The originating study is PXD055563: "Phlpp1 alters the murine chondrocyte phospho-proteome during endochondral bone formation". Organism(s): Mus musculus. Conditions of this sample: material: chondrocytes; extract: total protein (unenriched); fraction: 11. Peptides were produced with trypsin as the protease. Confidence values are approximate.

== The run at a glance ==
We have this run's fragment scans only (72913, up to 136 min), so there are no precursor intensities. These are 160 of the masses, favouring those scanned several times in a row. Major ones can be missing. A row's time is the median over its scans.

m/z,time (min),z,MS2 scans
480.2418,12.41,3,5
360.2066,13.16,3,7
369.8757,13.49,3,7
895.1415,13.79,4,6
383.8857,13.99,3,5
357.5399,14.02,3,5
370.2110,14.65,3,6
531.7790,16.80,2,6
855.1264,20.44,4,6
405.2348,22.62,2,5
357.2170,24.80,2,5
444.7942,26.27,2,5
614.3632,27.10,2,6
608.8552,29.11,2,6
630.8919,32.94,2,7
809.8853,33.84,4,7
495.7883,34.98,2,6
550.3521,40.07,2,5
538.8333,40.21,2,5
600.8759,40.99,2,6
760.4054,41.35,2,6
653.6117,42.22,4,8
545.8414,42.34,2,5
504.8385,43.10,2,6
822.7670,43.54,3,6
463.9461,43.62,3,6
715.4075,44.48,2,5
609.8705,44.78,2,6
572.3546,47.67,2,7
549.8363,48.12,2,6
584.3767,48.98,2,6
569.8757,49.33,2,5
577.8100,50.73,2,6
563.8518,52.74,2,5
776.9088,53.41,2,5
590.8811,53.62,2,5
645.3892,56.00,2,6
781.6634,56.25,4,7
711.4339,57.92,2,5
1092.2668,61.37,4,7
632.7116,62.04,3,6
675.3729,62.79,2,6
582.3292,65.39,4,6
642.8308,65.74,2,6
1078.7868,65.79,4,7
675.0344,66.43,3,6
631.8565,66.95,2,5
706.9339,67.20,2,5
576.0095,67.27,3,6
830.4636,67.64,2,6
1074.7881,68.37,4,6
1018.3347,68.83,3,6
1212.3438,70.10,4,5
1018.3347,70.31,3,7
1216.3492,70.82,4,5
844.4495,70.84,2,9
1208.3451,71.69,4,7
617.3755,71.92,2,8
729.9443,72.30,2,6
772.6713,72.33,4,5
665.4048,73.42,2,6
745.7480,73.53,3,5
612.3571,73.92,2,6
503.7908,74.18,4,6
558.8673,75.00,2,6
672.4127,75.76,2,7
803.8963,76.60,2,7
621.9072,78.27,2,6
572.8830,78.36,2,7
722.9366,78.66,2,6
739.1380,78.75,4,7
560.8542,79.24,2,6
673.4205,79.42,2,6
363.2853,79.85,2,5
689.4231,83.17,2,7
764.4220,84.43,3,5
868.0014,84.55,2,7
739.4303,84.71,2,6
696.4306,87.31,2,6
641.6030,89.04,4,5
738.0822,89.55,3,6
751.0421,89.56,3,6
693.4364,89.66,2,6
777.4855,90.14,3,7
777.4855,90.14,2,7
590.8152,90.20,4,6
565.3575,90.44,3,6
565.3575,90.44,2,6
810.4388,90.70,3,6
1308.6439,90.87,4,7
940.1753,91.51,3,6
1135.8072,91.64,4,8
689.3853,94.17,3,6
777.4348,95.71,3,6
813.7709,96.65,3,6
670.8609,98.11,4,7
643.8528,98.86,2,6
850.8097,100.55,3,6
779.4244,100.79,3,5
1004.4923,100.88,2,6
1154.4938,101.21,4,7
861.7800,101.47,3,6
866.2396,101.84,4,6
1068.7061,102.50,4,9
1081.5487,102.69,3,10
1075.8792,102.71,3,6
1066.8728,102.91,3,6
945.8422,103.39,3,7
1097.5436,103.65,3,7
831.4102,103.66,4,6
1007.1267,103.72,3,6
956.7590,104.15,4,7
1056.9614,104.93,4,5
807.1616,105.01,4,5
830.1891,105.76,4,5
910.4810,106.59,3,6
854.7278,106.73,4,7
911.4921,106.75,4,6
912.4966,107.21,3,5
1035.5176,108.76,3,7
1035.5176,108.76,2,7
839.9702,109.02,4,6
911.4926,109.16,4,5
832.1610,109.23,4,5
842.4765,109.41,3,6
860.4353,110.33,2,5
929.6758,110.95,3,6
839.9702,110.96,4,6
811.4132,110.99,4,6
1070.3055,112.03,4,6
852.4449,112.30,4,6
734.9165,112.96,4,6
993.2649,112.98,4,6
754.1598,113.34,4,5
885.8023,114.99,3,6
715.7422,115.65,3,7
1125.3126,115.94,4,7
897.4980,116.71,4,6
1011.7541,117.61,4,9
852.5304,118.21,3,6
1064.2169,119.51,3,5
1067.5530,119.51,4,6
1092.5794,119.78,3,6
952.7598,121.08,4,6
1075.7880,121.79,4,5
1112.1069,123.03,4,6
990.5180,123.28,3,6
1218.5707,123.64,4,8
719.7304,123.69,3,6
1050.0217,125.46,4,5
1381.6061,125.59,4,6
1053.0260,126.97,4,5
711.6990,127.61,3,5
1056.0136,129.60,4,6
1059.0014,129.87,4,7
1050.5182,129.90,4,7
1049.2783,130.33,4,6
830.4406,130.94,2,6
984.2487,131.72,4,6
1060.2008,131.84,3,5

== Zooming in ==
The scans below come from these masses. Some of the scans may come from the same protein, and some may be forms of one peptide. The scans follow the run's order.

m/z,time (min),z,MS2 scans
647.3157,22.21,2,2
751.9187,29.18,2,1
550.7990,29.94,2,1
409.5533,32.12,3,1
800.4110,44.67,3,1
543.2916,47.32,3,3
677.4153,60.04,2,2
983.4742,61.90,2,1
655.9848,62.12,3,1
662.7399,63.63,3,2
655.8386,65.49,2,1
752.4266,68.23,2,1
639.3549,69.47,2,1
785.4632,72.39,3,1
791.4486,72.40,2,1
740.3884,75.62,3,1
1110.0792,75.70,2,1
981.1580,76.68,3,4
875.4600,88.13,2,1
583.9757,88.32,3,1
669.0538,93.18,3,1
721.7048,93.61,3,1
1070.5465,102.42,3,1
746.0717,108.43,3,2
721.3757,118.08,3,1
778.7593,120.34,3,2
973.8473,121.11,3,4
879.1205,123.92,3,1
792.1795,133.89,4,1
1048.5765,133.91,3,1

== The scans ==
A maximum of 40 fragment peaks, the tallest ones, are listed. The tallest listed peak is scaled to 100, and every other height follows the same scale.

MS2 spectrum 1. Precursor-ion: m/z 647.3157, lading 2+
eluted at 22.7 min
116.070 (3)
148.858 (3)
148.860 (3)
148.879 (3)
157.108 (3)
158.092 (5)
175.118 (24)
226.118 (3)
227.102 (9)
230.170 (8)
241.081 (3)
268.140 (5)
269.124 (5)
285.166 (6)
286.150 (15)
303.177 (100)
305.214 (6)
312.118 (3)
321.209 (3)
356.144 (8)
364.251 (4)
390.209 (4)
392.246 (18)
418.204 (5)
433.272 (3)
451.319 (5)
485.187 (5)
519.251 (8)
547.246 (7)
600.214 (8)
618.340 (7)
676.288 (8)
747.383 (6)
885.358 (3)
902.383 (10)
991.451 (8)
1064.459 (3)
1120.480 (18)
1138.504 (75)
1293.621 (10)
Shortlist:
#1 (tmtpro)-SPEEEDQR [99%]
Fragment annotation:
mz,ion
157.108,y1-H2O
158.092,y1-NH3
175.118,y1
227.102,int. PE
285.166,y2-H2O
286.150,y2-NH3
303.177,y2
305.214,intact tag
356.144,int. PEE
364.251,a1
392.246,b1
418.204,y3
485.187,int. PEEE
547.246,y4
600.214,int. PEEED
618.340,b3
676.288,y5
747.383,b4
885.358,y7-NH3
902.383,y7
991.451,b6
1293.621,precursor

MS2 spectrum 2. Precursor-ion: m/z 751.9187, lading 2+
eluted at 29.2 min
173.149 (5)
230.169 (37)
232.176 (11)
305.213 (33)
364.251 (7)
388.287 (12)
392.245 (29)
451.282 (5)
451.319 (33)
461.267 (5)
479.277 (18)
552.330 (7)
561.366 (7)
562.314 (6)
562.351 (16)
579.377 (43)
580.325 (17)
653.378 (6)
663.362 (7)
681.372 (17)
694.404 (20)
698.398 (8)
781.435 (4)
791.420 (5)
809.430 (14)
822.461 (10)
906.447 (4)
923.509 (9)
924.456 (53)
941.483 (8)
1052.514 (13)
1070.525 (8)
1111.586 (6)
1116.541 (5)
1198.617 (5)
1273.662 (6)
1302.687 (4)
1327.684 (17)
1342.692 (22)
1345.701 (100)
Shortlist:
#1 (tmtpro)-SSTTQDQK(tmtpro) [99%]
Fragment annotation:
mz,ion
305.213,intact tag
364.251,a1
392.245,b1
451.282,a2
451.319,y1
461.267,b2-H2O
479.277,b2
552.330,a3
561.366,y2-H2O
562.314,b3-H2O
562.351,y2-NH3
579.377,y2
580.325,b3
653.378,a4
663.362,b4-H2O
681.372,b4
694.404,y3
781.435,a5
791.420,b5-H2O
809.430,b5
822.461,y4
906.447,b6-H2O
923.509,y5
924.456,b6
1052.514,b7
1111.586,y7

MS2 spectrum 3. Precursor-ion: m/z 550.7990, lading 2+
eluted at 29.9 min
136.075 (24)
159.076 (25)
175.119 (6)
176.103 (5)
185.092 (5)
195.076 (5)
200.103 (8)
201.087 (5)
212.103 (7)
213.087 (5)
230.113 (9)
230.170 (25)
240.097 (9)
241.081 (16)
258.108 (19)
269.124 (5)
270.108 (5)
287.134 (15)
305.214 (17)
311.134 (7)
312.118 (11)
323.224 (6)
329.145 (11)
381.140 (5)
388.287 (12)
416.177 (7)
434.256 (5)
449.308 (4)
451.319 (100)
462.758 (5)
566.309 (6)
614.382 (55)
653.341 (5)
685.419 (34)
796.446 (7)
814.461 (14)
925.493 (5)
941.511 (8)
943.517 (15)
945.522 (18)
Shortlist:
#1 SAQEAYK(tmtpro) [98%]
Fragment annotation:
mz,ion
136.075,imm. Y
159.076,b2
200.103,int. AQ
201.087,int. EA
230.113,int. QE-CO
240.097,int. QE-H2O
258.108,int. QE
269.124,b3-H2O
270.108,b3-NH3
287.134,b3
305.214,intact tag
311.134,int. AQE-H2O
329.145,int. AQE
416.177,b4
451.319,y1
462.758,y5-H2O²⁺
614.382,y2
685.419,y3
796.446,y4-H2O
814.461,y4
925.493,y5-NH3

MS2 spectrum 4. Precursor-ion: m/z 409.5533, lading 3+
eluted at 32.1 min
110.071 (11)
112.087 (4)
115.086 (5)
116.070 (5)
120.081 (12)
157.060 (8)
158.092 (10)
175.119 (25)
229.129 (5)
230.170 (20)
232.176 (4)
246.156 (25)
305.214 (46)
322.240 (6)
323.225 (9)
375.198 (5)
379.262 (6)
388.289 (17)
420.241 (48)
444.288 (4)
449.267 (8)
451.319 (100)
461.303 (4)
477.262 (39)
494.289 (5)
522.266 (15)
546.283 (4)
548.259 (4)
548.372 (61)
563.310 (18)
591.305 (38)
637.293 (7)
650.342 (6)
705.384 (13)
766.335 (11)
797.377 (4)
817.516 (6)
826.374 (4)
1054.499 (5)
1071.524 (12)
Shortlist:
#1 (tmtpro)-REDFEAR [99%]
Fragment annotation:
mz,ion
112.087,imm. R-NH3
120.081,imm. F
158.092,y1-NH3
175.119,y1
229.129,y2-NH3
246.156,y2
305.214,intact tag
375.198,y3
522.266,y4
637.293,y5
705.384,b3
766.335,y6

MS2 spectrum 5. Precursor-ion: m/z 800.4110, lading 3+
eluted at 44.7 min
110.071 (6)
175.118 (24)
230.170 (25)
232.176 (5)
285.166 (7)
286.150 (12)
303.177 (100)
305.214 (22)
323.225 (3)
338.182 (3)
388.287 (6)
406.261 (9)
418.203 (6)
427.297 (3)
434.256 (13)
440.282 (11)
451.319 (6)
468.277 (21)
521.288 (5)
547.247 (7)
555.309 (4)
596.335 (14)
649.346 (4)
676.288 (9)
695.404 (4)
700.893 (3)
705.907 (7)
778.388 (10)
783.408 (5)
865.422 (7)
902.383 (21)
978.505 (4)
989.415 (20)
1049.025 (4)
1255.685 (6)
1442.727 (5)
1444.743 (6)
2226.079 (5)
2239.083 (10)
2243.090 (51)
Relative to scan 1, the neutral mass is about 1105.59 Da heavier. Recurring here: scan 1's y1, y2, y3, y4, y5 and y7.
Shortlist:
#1 (tmtpro)-ESQESLK(tmtpro)SPEEEDQR [99%]
Fragment annotation:
mz,ion
175.118,y1
285.166,y2-H2O
286.150,y2-NH3
303.177,y2
305.214,intact tag
406.261,a1
418.203,y3
434.256,b1
521.288,b2
547.247,y4
649.346,b3
676.288,y5
705.907,b7²⁺
778.388,b4
865.422,b5
902.383,y7
978.505,b6
989.415,y8
1049.025,b13²⁺

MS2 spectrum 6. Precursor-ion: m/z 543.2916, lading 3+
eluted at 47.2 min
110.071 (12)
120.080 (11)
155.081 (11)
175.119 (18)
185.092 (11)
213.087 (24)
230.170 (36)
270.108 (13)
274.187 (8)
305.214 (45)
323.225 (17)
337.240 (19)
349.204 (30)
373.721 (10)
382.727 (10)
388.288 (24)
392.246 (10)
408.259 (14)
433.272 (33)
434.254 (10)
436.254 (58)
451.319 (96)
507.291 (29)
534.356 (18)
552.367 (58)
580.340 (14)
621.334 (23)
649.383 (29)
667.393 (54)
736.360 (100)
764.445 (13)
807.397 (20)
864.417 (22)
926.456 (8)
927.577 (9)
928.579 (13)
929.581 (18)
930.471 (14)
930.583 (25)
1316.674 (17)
Shortlist:
#1 (tmtpro)-MANDAGPDTK(tmtpro) [99%]
Fragment annotation:
mz,ion
155.081,int. GP
185.092,int. PD-CO
213.087,int. PD
270.108,int. GPD
305.214,intact tag
373.721,y4-H2O²⁺
382.727,y4²⁺
408.259,a1
436.254,b1
451.319,y1
507.291,b2
534.356,y2-H2O
552.367,y2
621.334,b3
649.383,y3-H2O
667.393,y3
736.360,b4
764.445,y4
807.397,b5
864.417,b6

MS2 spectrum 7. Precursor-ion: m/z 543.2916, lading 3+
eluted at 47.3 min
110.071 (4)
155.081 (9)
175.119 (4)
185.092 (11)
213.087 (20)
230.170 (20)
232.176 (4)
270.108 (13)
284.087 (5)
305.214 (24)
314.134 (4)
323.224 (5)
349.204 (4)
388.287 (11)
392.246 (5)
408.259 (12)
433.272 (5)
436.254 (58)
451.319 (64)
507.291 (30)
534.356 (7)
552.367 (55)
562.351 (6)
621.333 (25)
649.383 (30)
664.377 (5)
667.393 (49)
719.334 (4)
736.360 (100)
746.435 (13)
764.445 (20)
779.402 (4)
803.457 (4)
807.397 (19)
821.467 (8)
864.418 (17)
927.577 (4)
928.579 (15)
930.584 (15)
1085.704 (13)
Same precursor as scan 6 and at about the same time. Recurring here: that scan's b3, b4, b5, b6, y1, y2, y3 and y4.
Shortlist:
#1 (tmtpro)-MANDAGPDTK(tmtpro) [99%]
Fragment annotation:
mz,ion
155.081,int. GP
185.092,int. PD-CO
213.087,int. PD
270.108,int. GPD
305.214,intact tag
314.134,int. PDT
408.259,a1
436.254,b1
451.319,y1
507.291,b2
534.356,y2-H2O
552.367,y2
621.333,b3
649.383,y3-H2O
667.393,y3
719.334,b4-NH3
736.360,b4
746.435,y4-H2O
764.445,y4
779.402,a5
803.457,y5-H2O
807.397,b5
821.467,y5
864.418,b6

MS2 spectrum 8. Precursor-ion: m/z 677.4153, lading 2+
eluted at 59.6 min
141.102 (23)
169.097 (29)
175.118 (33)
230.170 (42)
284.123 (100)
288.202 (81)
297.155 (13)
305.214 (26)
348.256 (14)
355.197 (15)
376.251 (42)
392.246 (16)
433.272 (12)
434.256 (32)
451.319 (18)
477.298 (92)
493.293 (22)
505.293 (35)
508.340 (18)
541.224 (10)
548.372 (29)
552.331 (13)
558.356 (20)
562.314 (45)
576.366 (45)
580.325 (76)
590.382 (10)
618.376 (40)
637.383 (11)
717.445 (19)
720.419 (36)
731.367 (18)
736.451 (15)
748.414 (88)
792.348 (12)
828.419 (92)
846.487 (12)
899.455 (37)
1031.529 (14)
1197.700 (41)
Shortlist:
#1 (tmtpro)-EAIVEGK(tmtpro) [99%]
Fragment annotation:
mz,ion
305.214,intact tag
434.256,b1
451.319,y1
477.298,a2
505.293,b2
508.340,y2
590.382,a3
618.376,b3
637.383,y3
717.445,b4
736.451,y4
846.487,b5
Likely also present: (tmtpro)-STSPAPADVAPAQEDLR [z=3] - y1 175.118, y2 288.202, b2 493.293, b3 580.325, y6 731.367, b5 748.414, y7 828.419, y8 899.455, b8 1031.529

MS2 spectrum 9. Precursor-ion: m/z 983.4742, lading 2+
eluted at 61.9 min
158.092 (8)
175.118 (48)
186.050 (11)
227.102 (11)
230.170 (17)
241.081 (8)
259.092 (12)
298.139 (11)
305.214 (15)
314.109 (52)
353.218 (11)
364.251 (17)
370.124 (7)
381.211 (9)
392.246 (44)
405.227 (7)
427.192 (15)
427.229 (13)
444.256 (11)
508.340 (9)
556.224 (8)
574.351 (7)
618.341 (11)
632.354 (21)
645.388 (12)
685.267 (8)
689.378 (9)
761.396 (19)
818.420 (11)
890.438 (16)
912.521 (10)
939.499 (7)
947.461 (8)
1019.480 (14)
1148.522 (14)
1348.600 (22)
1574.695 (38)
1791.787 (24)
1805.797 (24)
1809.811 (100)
Shortlist:
#1 (tmtpro)-SPEAEEEEEQVMVR [99%]
Fragment annotation:
mz,ion
158.092,y1-NH3
175.118,y1
227.102,int. PE
241.081,int. EE-H2O
259.092,int. EE
298.139,int. PEA
305.214,intact tag
364.251,a1
392.246,b1
405.227,y3
556.224,int. PEAEE
618.341,b3
632.354,y5
685.267,int. PEAEEE
689.378,b4
761.396,y6
818.420,b5
890.438,y7
947.461,b6
1019.480,y8
1148.522,y9
1348.600,y11
1574.695,y13

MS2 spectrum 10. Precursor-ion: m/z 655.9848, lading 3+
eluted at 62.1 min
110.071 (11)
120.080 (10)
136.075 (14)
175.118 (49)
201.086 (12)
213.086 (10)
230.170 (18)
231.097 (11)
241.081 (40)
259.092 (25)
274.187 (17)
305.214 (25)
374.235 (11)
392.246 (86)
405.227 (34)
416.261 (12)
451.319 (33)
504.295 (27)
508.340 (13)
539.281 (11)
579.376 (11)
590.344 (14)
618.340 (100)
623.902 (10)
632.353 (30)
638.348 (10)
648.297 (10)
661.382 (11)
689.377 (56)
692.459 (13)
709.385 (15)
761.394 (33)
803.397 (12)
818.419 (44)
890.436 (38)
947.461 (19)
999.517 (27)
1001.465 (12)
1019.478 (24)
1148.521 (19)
The same neutral mass as scan 9, in a different charge state and at about the same time. Shared peaks include scan 9's b6, y1, y3, y5, y6, y7, y8 and y9.
Shortlist:
#1 (tmtpro)-SPEAEEEEEQVMVR [99%]
Fragment annotation:
mz,ion
175.118,y1
201.086,int. EA
231.097,int. EE-CO
241.081,int. EE-H2O
259.092,int. EE
274.187,y2
305.214,intact tag
392.246,b1
405.227,y3
504.295,y4
590.344,a3
618.340,b3
632.353,y5
661.382,a4
689.377,b4
761.394,y6
818.419,b5
890.436,y7
947.461,b6
1001.465,y8-H2O
1019.478,y8
1148.521,y9

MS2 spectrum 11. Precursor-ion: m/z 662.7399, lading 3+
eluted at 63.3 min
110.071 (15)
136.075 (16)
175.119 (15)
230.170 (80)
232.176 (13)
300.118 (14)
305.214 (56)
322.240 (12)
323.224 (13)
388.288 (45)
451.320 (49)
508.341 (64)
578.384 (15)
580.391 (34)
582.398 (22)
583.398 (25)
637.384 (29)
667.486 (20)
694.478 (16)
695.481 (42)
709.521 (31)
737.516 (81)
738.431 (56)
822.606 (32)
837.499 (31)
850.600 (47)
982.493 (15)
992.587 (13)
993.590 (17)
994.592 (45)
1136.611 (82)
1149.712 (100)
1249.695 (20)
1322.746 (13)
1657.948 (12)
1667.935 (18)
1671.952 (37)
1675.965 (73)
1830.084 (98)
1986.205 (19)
Shortlist:
#1 (tmtpro)-K(tmtpro)LPSDVTEGK(tmtpro) [99%]
Fragment annotation:
mz,ion
300.118,int. PSD
305.214,intact tag
451.320,y1
508.341,y2
637.384,y3
709.521,a1
737.516,b1
738.431,y4
822.606,a2
837.499,y5
850.600,b2
1136.611,y8
1149.712,b5
1249.695,y9
1986.205,precursor

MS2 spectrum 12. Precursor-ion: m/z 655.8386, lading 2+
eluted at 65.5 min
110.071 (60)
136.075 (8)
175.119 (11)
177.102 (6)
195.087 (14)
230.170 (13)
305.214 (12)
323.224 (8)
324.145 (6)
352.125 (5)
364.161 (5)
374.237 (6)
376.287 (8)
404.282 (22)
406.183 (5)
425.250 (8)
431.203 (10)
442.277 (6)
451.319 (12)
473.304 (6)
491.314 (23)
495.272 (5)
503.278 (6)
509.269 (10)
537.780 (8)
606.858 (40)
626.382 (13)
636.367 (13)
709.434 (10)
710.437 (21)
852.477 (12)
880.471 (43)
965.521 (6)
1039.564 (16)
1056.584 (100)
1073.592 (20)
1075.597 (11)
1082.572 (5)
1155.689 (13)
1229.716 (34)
Shortlist:
#1 (tmtpro)-VSYPEHGFA [99%]
Fragment annotation:
mz,ion
110.071,imm. H
136.075,imm. Y
305.214,intact tag
364.161,int. PEH
376.287,a1
404.282,b1
431.203,y4
473.304,b2-H2O
491.314,b2
509.269,b6²⁺
537.780,b7²⁺
626.382,a3
636.367,b3-H2O
852.477,a5
880.471,b5

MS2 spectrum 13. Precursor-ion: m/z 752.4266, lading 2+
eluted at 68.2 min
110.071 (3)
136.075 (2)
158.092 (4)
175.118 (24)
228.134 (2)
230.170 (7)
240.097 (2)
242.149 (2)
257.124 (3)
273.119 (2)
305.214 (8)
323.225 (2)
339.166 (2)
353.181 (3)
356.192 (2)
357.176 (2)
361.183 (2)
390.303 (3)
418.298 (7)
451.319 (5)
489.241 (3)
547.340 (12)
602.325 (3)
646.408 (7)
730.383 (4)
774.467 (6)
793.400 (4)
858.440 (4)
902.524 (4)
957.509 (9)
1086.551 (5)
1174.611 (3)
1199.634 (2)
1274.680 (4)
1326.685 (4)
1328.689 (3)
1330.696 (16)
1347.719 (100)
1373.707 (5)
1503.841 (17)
Shortlist:
#1 (tmtpro)-LEVQQLQADR [99%]
Fragment annotation:
mz,ion
158.092,y1-NH3
175.118,y1
273.119,y2-NH3
305.214,intact tag
339.166,int. EVQ-H2O
356.192,int. VQQ
357.176,int. EVQ
361.183,y3
390.303,a1
418.298,b1
489.241,y4
547.340,b2
602.325,y5
646.408,b3
730.383,y6
774.467,b4
858.440,y7
902.524,b5
957.509,y8
1086.551,y9
1503.841,precursor

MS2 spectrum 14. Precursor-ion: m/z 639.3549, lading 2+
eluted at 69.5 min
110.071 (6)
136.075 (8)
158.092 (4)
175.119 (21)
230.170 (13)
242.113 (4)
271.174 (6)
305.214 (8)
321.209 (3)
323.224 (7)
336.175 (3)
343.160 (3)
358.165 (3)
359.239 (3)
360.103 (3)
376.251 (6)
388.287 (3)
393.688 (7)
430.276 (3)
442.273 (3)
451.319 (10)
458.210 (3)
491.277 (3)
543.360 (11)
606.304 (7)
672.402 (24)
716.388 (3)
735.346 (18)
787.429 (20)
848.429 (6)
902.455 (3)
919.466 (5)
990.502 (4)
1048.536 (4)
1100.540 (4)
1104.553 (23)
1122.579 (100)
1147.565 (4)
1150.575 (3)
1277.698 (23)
Shortlist:
#1 (tmtpro)-ADDELAALR [99%]
Fragment annotation:
mz,ion
158.092,y1-NH3
175.119,y1
271.174,y2-NH3
305.214,intact tag
359.239,y3
360.103,int. DDE
376.251,b1
430.276,y4
491.277,b2
543.360,y5
606.304,b3
672.402,y6
735.346,b4
787.429,y7
848.429,b5
902.455,y8
919.466,b6
990.502,b7
1277.698,precursor

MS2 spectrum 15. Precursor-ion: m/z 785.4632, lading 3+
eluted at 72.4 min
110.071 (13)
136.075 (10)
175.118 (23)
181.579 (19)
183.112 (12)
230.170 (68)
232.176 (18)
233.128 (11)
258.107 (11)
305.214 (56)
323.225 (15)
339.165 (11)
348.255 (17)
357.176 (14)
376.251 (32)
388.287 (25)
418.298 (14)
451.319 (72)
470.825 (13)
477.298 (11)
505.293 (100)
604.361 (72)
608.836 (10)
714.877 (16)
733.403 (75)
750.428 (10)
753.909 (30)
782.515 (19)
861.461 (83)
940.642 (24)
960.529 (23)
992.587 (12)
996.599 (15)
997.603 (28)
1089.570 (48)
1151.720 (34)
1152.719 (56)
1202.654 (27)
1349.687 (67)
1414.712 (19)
Shortlist:
#1 (tmtpro)-AEVEQVELPDGK(tmtpro)K(tmtpro) [99%]
Fragment annotation:
mz,ion
258.107,int. EQ
305.214,intact tag
339.165,int. VEQ-H2O
348.255,a1
357.176,int. VEQ
376.251,b1
451.319,y1
470.825,y3²⁺
477.298,a2
505.293,b2
604.361,b3
733.403,b4
861.461,b5
940.642,y3
960.529,b6
1089.570,b7
1152.719,y5
1202.654,b8

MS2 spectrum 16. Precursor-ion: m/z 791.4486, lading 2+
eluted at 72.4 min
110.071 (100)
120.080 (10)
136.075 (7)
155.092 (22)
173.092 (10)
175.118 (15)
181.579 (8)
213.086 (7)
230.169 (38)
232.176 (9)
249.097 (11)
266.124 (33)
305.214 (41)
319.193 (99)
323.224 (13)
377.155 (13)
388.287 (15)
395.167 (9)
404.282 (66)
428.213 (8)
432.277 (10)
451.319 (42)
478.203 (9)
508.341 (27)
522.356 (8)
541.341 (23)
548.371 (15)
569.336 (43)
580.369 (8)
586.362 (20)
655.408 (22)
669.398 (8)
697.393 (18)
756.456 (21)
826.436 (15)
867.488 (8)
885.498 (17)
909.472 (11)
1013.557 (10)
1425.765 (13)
Shortlist: unknown

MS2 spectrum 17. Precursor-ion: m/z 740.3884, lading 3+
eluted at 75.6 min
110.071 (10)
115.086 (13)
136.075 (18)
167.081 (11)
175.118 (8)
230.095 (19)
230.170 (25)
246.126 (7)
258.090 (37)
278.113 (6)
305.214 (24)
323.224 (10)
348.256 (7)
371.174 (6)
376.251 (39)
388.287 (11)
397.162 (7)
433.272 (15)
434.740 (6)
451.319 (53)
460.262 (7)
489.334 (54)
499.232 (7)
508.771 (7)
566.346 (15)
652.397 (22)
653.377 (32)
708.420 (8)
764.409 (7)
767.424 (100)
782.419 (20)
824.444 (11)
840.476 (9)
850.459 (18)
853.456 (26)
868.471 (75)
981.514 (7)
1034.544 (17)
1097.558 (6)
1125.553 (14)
Shortlist:
#1 (tmtpro)-AIYDTPC(cam)IQAESDK(tmtpro) [99%]
Fragment annotation:
mz,ion
136.075,imm. Y
230.095,int. PC(cam)-CO
258.090,int. PC(cam)
305.214,intact tag
348.256,a1
371.174,int. PC(cam)I
376.251,b1
451.319,y1
489.334,b2
499.232,int. PC(cam)IQ
566.346,y2
652.397,b3
653.377,y3
764.409,y4-H2O
767.424,b4
782.419,y4
840.476,a5
850.459,b5-H2O
853.456,y5
868.471,b5
981.514,y6
1097.558,a7
1125.553,b7

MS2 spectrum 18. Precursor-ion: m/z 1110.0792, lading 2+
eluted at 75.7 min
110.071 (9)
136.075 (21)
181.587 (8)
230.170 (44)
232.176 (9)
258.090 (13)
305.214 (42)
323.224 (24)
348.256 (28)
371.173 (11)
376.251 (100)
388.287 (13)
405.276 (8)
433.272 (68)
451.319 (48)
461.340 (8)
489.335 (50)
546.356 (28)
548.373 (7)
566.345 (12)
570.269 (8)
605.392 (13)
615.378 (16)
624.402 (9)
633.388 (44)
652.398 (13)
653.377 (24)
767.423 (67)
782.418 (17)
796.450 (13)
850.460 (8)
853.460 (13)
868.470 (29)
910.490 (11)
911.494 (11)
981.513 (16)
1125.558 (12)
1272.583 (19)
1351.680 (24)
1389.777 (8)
The same neutral mass as scan 17, in a different charge state and at about the same time. The peaks in common include scan 17's b5, b7, y1, y2, y3, y4, y5 and y6.
Shortlist:
#1 (tmtpro)-AIYDTPC(cam)IQAESDK(tmtpro) [99%]
Fragment annotation:
mz,ion
136.075,imm. Y
258.090,int. PC(cam)
305.214,intact tag
348.256,a1
371.173,int. PC(cam)I
376.251,b1
451.319,y1
461.340,a2
489.335,b2
566.345,y2
570.269,int. PC(cam)IQA
624.402,a3
652.398,b3
653.377,y3
767.423,b4
782.418,y4
850.460,b5-H2O
853.460,y5
868.470,b5
981.513,y6
1125.558,b7
1351.680,y9

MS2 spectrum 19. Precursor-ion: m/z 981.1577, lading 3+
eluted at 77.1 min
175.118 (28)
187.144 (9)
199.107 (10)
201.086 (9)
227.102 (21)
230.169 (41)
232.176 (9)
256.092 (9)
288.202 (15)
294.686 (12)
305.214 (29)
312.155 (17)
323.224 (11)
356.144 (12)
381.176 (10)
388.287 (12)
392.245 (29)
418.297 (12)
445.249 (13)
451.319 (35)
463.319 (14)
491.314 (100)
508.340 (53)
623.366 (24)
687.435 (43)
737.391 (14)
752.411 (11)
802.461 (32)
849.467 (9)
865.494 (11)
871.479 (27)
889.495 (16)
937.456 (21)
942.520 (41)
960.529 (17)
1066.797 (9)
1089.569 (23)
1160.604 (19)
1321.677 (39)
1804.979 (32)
Shortlist:
#1 (tmtpro)-SVPVDSAEAQSGGMPEETLEN(deam)GK(tmtpro) [99%]
Fragment annotation:
mz,ion
199.107,int. PE-CO
201.086,int. AE
227.102,int. PE
305.214,intact tag
312.155,int. PVD
356.144,int. PEE
392.245,b1
451.319,y1
463.319,a2
491.314,b2
508.340,y2
623.366,y3
687.435,b4
752.411,y4
802.461,b5
865.494,y5
871.479,b6-H2O
889.495,b6
942.520,b7-H2O
960.529,b7
1089.569,b8
1160.604,b9
1321.677,y9

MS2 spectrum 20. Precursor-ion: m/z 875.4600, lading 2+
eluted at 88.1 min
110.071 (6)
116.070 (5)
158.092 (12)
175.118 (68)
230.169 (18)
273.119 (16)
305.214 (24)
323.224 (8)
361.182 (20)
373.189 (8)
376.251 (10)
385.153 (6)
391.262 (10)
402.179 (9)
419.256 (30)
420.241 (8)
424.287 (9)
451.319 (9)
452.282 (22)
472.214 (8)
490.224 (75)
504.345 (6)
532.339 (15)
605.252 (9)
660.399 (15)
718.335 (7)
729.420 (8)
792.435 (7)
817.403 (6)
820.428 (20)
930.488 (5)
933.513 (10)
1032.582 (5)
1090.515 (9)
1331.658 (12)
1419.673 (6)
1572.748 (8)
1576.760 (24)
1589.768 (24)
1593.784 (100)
Shortlist:
#1 (tmtpro)-NLQC(cam)LVIDEADR [99%]
Fragment annotation:
mz,ion
158.092,y1-NH3
175.118,y1
273.119,y2-NH3
305.214,intact tag
361.182,y3
373.189,int. C(cam)LV
391.262,a1
402.179,int. LQC(cam)
419.256,b1
472.214,y4-H2O
490.224,y4
504.345,a2
532.339,b2
605.252,y5
660.399,b3
718.335,y6
792.435,a4
817.403,y7
820.428,b4
930.488,y8
933.513,b5
1032.582,b6
1090.515,y9
1331.658,y11

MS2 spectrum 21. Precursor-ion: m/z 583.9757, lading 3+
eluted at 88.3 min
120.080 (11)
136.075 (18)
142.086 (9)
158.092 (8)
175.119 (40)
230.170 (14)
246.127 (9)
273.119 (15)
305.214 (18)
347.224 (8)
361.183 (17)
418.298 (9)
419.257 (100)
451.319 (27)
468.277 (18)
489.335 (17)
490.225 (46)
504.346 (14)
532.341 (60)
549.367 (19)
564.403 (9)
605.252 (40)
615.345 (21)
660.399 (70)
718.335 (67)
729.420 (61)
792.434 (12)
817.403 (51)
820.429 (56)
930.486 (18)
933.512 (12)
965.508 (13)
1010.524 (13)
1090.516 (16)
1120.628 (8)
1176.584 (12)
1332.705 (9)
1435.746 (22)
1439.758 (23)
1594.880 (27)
Same neutral mass as scan 20, in a different charge state and at about the same time. The peaks in common include that scan's y1, y3, y4, y5, y6, y7, y8 and y9.
Shortlist:
#1 (tmtpro)-NLQC(cam)LVIDEADR [99%]
Fragment annotation:
mz,ion
158.092,y1-NH3
175.119,y1
273.119,y2-NH3
305.214,intact tag
361.183,y3
419.257,b1
490.225,y4
504.346,a2
532.341,b2
605.252,y5
660.399,b3
718.335,y6
792.434,a4
817.403,y7
820.429,b4
930.486,y8
933.512,b5
1090.516,y9

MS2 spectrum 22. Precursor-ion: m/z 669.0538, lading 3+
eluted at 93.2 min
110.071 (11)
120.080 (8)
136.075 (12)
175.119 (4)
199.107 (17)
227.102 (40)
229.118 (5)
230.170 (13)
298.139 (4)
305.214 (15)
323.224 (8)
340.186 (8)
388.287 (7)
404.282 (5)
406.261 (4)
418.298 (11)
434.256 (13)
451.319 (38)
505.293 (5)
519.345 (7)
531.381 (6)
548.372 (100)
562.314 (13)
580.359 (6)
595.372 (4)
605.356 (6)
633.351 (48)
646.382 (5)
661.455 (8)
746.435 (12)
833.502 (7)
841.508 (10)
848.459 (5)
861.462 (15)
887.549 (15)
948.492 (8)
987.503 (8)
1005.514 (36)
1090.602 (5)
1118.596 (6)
Shortlist:
#1 (tmtpro)-EAGALDSGIPELPK(tmtpro) [99%]
Fragment annotation:
mz,ion
199.107,int. PE-CO
227.102,int. PE
229.118,int. LD
305.214,intact tag
340.186,int. IPE
406.261,a1
434.256,b1
451.319,y1
505.293,b2
548.372,y2
562.314,b3
605.356,a4
633.351,b4
661.455,y3
746.435,b5
861.462,b6
887.549,y5
948.492,b7
987.503,b8-H2O
1005.514,b8
1090.602,a9
1118.596,b9

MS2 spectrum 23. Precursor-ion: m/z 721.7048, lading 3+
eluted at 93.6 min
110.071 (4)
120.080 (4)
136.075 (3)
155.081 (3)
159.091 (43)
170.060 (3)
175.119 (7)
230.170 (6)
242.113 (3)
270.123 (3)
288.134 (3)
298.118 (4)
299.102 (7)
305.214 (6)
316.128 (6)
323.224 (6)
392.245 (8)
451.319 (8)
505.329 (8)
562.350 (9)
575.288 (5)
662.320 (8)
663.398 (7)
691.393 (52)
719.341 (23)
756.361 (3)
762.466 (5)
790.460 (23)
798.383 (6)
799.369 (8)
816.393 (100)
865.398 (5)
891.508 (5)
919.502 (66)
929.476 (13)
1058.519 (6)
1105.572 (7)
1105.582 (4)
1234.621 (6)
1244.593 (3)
Shortlist:
#1 (tmtpro)-SLGEVEWELPGSGSQQR [99%]
Fragment annotation:
mz,ion
155.081,int. PG
159.091,imm. W
175.119,y1
242.113,int. PGS
288.134,int. EW-CO
298.118,int. EW-H2O
305.214,intact tag
316.128,int. EW
392.245,b1
505.329,b2
562.350,b3
575.288,y5
662.320,y6
663.398,a4
691.393,b4
719.341,y7
762.466,a5
790.460,b5
798.383,y8-H2O
799.369,y8-NH3
816.393,y8
891.508,a6
919.502,b6
929.476,y9
1058.519,y10
1105.582,b7
1234.621,b8
1244.593,y11

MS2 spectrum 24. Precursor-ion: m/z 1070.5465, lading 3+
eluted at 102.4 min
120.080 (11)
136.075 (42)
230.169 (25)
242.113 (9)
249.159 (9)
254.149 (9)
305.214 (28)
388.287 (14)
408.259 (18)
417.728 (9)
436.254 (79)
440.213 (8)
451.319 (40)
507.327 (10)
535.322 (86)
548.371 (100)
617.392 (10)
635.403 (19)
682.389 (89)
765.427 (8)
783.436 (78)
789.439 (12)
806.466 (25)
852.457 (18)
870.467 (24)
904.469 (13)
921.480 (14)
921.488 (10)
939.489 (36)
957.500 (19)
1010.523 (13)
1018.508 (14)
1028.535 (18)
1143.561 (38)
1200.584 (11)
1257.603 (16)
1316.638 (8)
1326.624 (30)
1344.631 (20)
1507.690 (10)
Shortlist: not identified

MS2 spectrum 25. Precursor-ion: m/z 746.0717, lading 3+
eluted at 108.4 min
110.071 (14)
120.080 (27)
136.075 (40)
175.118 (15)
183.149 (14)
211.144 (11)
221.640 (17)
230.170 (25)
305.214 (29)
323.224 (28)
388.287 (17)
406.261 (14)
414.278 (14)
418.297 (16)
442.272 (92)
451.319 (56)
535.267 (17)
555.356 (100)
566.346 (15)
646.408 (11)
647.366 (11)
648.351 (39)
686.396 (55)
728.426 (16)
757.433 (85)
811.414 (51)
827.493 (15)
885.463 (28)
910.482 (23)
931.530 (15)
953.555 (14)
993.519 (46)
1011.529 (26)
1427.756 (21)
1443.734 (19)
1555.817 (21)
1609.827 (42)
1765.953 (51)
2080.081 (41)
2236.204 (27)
Shortlist:
#1 (tmtpro)-N(deam)DIYVTLVQGDFDK(tmtpro) [98%]
Fragment annotation:
mz,ion
120.080,imm. F
136.075,imm. Y
305.214,intact tag
451.319,y1
535.267,b2
566.346,y2
648.351,b3
811.414,b4
885.463,y5
910.482,b5
993.519,b6-H2O
1011.529,b6
2236.204,precursor

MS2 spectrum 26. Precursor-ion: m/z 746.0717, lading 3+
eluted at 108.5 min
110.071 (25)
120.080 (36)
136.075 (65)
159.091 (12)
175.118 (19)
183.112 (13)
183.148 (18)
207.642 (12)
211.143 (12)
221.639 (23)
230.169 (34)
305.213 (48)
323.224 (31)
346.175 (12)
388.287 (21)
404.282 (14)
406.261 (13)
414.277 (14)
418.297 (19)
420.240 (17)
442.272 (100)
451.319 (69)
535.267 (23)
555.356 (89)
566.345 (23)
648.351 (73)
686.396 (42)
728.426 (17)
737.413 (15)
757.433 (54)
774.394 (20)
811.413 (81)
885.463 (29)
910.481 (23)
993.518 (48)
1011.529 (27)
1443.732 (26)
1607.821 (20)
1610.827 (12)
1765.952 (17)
Same precursor as scan 25 and at about the same time. The peaks in common include that scan's b2, b3, b4, b5, b6, y1, y2 and y5.
Shortlist:
#1 (tmtpro)-N(deam)DIYVTLVQGDFDK(tmtpro) [99%]
Fragment annotation:
mz,ion
120.080,imm. F
136.075,imm. Y
305.213,intact tag
420.240,b1
451.319,y1
535.267,b2
566.345,y2
648.351,b3
811.413,b4
885.463,y5
910.481,b5
993.518,b6-H2O
1011.529,b6

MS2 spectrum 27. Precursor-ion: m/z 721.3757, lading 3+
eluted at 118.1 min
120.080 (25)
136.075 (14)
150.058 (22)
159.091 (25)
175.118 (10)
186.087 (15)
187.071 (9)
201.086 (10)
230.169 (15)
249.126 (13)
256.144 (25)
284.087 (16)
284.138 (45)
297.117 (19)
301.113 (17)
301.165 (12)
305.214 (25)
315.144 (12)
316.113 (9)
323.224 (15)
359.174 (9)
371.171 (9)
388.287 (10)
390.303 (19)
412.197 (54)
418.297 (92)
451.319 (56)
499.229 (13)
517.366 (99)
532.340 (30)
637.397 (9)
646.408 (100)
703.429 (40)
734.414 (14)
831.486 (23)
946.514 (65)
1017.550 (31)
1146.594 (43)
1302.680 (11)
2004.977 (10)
Shortlist:
#1 (tmtpro)-IVEGQDAEVGLSPWQVM [99%]
Fragment annotation:
mz,ion
150.058,y1
159.091,imm. W
186.087,int. GQ
187.071,int. EG
201.086,int. AE
249.126,y2
256.144,int. PW-CO
284.138,int. PW
301.113,int. GQD
305.214,intact tag
315.144,int. WQ
316.113,int. DAE
359.174,y3-H2O
371.171,int. SPW
390.303,a1
412.197,int. PWQ
418.297,b1
499.229,int. SPWQ
517.366,b2
646.408,b3
703.429,b4
831.486,b5
946.514,b6
1017.550,b7
1146.594,b8
1302.680,b10

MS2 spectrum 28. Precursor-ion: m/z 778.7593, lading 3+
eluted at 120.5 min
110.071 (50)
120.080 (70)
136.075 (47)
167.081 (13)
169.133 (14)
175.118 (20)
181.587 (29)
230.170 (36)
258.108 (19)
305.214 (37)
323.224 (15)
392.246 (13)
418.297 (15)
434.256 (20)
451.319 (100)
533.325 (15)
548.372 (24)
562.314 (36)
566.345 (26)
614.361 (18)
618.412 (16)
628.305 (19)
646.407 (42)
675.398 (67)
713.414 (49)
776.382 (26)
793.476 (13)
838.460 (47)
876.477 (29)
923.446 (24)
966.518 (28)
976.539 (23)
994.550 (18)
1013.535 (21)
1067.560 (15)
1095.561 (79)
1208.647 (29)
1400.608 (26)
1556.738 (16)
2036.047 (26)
Shortlist:
#1 (tmtpro)-EQLYQEIIHYFDK(tmtpro) [99%]
Fragment annotation:
mz,ion
110.071,imm. H
120.080,imm. F
136.075,imm. Y
258.108,int. QE
305.214,intact tag
434.256,b1
451.319,y1
562.314,b2
566.345,y2
675.398,b3
713.414,y3
838.460,b4
876.477,y4
966.518,b5
1013.535,y5
1067.560,a6
1095.561,b6
1208.647,b7

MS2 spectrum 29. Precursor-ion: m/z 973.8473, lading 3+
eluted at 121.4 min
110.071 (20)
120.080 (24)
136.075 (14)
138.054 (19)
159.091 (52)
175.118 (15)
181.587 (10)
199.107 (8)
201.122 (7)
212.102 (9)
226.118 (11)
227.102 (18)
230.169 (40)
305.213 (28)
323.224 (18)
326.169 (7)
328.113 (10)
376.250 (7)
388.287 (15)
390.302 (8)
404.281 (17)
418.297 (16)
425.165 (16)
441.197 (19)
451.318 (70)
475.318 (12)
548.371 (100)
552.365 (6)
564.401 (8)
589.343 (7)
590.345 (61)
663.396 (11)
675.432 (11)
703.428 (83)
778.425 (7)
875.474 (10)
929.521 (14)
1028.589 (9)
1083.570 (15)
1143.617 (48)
Shortlist:
#1 (tmtpro)-GLDIPEVDWIVQYDPPDDPK(tmtpro) [99%]
Fragment annotation:
mz,ion
136.075,imm. Y
159.091,imm. W
199.107,int. PE-CO
227.102,int. PE
305.213,intact tag
326.169,int. DIP
328.113,int. PDD
425.165,int. DPPD
441.197,int. PEVD
451.318,y1
475.318,b2
548.371,y2
590.345,b3
663.396,y3
675.432,a4
703.428,b4
778.425,y4
875.474,y5
929.521,b6
1028.589,b7
1143.617,b8

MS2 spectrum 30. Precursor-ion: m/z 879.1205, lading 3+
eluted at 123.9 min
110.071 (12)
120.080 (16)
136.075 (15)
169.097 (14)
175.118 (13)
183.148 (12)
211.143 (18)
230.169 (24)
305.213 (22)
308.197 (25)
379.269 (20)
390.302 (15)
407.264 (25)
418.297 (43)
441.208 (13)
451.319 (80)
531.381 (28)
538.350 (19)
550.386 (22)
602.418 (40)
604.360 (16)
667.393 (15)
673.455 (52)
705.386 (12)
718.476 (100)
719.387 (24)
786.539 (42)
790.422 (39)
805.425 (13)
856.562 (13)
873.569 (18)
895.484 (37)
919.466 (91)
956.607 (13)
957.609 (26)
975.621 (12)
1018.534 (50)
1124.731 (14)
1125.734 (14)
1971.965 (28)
Shortlist:
#1 (tmtpro)-IGEDAEVLMSLYDPMESK(tmtpro) [99%]
Fragment annotation:
mz,ion
136.075,imm. Y
305.213,intact tag
390.302,a1
418.297,b1
451.319,y1
538.350,y2
604.360,b3
667.393,y3
719.387,b4
790.422,b5
895.484,y5
919.466,b6
1018.534,b7
Likely also present: (tmtpro)-LIAALSTPSQQVQESVASC(cam)LPPLVPAVK(tmtpro) [z=4] - b2 531.381, y2 550.386, b3 602.418, b4 673.455, y4 718.476, b5 786.539, b6 873.569, y8 1124.731

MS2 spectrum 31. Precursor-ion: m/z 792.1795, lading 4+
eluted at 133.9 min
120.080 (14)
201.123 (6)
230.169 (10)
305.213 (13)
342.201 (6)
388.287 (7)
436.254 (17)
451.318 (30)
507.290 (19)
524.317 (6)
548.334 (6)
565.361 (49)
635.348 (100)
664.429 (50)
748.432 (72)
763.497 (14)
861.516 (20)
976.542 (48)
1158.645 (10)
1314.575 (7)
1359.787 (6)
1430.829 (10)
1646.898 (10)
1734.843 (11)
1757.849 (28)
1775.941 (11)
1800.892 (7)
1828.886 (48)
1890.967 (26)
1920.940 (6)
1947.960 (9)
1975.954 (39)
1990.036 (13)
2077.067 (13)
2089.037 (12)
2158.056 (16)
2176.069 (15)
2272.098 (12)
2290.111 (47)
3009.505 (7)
Shortlist:
#1 (tmtpro)-MAQLLDLSVDESEAFLSNLVVNK(tmtpro) and a sodium ion in place of a proton (+21.982 Da), position not fixed by the fragments [90%]
Fragment annotation:
mz,ion
120.080,imm. F
201.123,int. LS
305.213,intact tag
342.201,int. LLD
436.254,b1
451.318,y1
507.290,b2
548.334,y2-NH3
565.361,y2
635.348,b3
664.429,y3
748.432,b4
763.497,y4
861.516,b5
976.542,b6
1158.645,b8-H2O
1757.849,b13
1775.941,y13
1800.892,a14
1828.886,b14
1890.967,y14
1947.960,a15
1975.954,b15
1990.036,y15
2077.067,y16
2089.037,b16
2158.056,b17-H2O
2176.069,b17
2272.098,b18-H2O
2290.111,b18

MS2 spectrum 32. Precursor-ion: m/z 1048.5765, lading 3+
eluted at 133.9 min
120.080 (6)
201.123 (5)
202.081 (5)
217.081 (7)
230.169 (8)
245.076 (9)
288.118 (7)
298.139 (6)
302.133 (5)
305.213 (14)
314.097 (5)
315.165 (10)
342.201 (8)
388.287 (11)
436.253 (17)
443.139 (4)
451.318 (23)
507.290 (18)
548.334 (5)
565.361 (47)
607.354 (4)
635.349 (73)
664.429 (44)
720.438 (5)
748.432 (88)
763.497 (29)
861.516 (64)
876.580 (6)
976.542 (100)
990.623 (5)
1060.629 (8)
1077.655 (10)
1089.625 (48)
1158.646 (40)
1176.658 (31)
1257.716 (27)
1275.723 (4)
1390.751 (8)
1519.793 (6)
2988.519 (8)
Compared with scan 31, the neutral mass is about 21.98 Da lighter. The peaks in common include scan 31's b3, b4, b5, b6, y1, y2, y3 and y4.
Shortlist:
#1 (tmtpro)-MAQLLDLSVDESEAFLSNLVVNK(tmtpro) [99%]
Fragment annotation:
mz,ion
120.080,imm. F
201.123,int. LS
202.081,int. SN
217.081,int. ES
245.076,int. DE
288.118,int. SEA
302.133,int. SVD
305.213,intact tag
315.165,int. LSN
342.201,int. LLD
436.253,b1
451.318,y1
507.290,b2
548.334,y2-NH3
565.361,y2
607.354,a3
635.349,b3
664.429,y3
720.438,a4
748.432,b4
763.497,y4
861.516,b5
876.580,y5
976.542,b6
990.623,y6
1060.629,y7-NH3
1077.655,y7
1089.625,b7
1158.646,b8-H2O
1176.658,b8
1257.716,b9-H2O
1275.723,b9
1390.751,b10
1519.793,b11

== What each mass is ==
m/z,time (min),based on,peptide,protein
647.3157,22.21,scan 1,(tmtpro)-SPEEEDQR,Nes
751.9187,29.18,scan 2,(tmtpro)-SSTTQDQK(tmtpro),Wasf2
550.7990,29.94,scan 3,SAQEAYK(tmtpro),Ddx18
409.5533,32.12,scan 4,(tmtpro)-REDFEAR,Dock1 (or a close relative)
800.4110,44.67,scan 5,(tmtpro)-ESQESLK(tmtpro)SPEEEDQR,Nes
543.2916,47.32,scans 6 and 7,(tmtpro)-MANDAGPDTK(tmtpro),Ddx18
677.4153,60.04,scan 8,(tmtpro)-EAIVEGK(tmtpro),Dock1
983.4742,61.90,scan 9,(tmtpro)-SPEAEEEEEQVMVR,Nes
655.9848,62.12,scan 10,(tmtpro)-SPEAEEEEEQVMVR,Nes
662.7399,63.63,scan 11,(tmtpro)-K(tmtpro)LPSDVTEGK(tmtpro),Rbm28
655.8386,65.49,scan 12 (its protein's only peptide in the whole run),(tmtpro)-VSYPEHGFA,Pip4p2 (rests on one peptide)
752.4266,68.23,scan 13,(tmtpro)-LEVQQLQADR,Nes
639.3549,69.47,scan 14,(tmtpro)-ADDELAALR,Nes
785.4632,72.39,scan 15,(tmtpro)-AEVEQVELPDGK(tmtpro)K(tmtpro),Rbm28
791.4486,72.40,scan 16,unknown,-
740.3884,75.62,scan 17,(tmtpro)-AIYDTPC(cam)IQAESDK(tmtpro),Psmd12
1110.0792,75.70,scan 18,(tmtpro)-AIYDTPC(cam)IQAESDK(tmtpro),Psmd12
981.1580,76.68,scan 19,(tmtpro)-SVPVDSAEAQSGGMPEETLEN(deam)GK(tmtpro),Ddx18
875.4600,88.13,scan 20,(tmtpro)-NLQC(cam)LVIDEADR,Ddx18
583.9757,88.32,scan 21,(tmtpro)-NLQC(cam)LVIDEADR,Ddx18
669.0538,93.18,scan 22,(tmtpro)-EAGALDSGIPELPK(tmtpro),Nes
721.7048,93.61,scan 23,(tmtpro)-SLGEVEWELPGSGSQQR,Nes
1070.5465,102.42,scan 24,unknown,-
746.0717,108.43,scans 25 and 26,(tmtpro)-N(deam)DIYVTLVQGDFDK(tmtpro),Dock1
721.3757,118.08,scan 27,(tmtpro)-IVEGQDAEVGLSPWQVM,"F2 of Bos taurus, a contaminant"
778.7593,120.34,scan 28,(tmtpro)-EQLYQEIIHYFDK(tmtpro),Dock1
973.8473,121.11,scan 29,(tmtpro)-GLDIPEVDWIVQYDPPDDPK(tmtpro),Ddx18
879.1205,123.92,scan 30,(tmtpro)-IGEDAEVLMSLYDPMESK(tmtpro),Dock1
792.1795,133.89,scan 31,(tmtpro)-MAQLLDLSVDESEAFLSNLVVNK(tmtpro) + a sodium ion in place of a proton (+21.982 Da) (site open),Psmd12
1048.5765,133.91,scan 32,(tmtpro)-MAQLLDLSVDESEAFLSNLVVNK(tmtpro),Psmd12

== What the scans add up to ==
- Scans 1, 5, 9, 10, 13, 14, 22 and 23: 7 peptides of Nestin (Nes, Q6P5H2). These scans cover residues 56-64, 224-233, 812-826, 963-976, 1216-1232 and 1403-1416 of its 1864 residues.
- Scans 3, 6, 7, 19, 20, 21 and 29: 5 peptides of ATP-dependent RNA helicase DDX18 (Ddx18, Q8K363). These scans cover residues 60-82, 118-127, 316-327, 478-497 and 568-574 of its 660 residues.
- Scans 4, 8, 25, 26, 28 and 30: 5 peptides of Dedicator of cytokinesis protein 1 (Dock1, Q8BUR4). These scans cover residues 69-75, 236-253, 426-439, 1274-1286 and 1367-1373 of its 1865 residues. 1 of the peptides could also come from a close relative.
- Scans 11 and 15: 2 peptides of RNA-binding protein 28 (Rbm28, Q8CGC6). These scans cover residues 316-325 and 644-656 of its 750 residues.
- Scans 17, 18, 31 and 32: 2 peptides of 26S proteasome non-ATPase regulatory subunit 12 (Psmd12, Q9D8W5). These scans cover residues 249-262 and 378-400 of its 456 residues.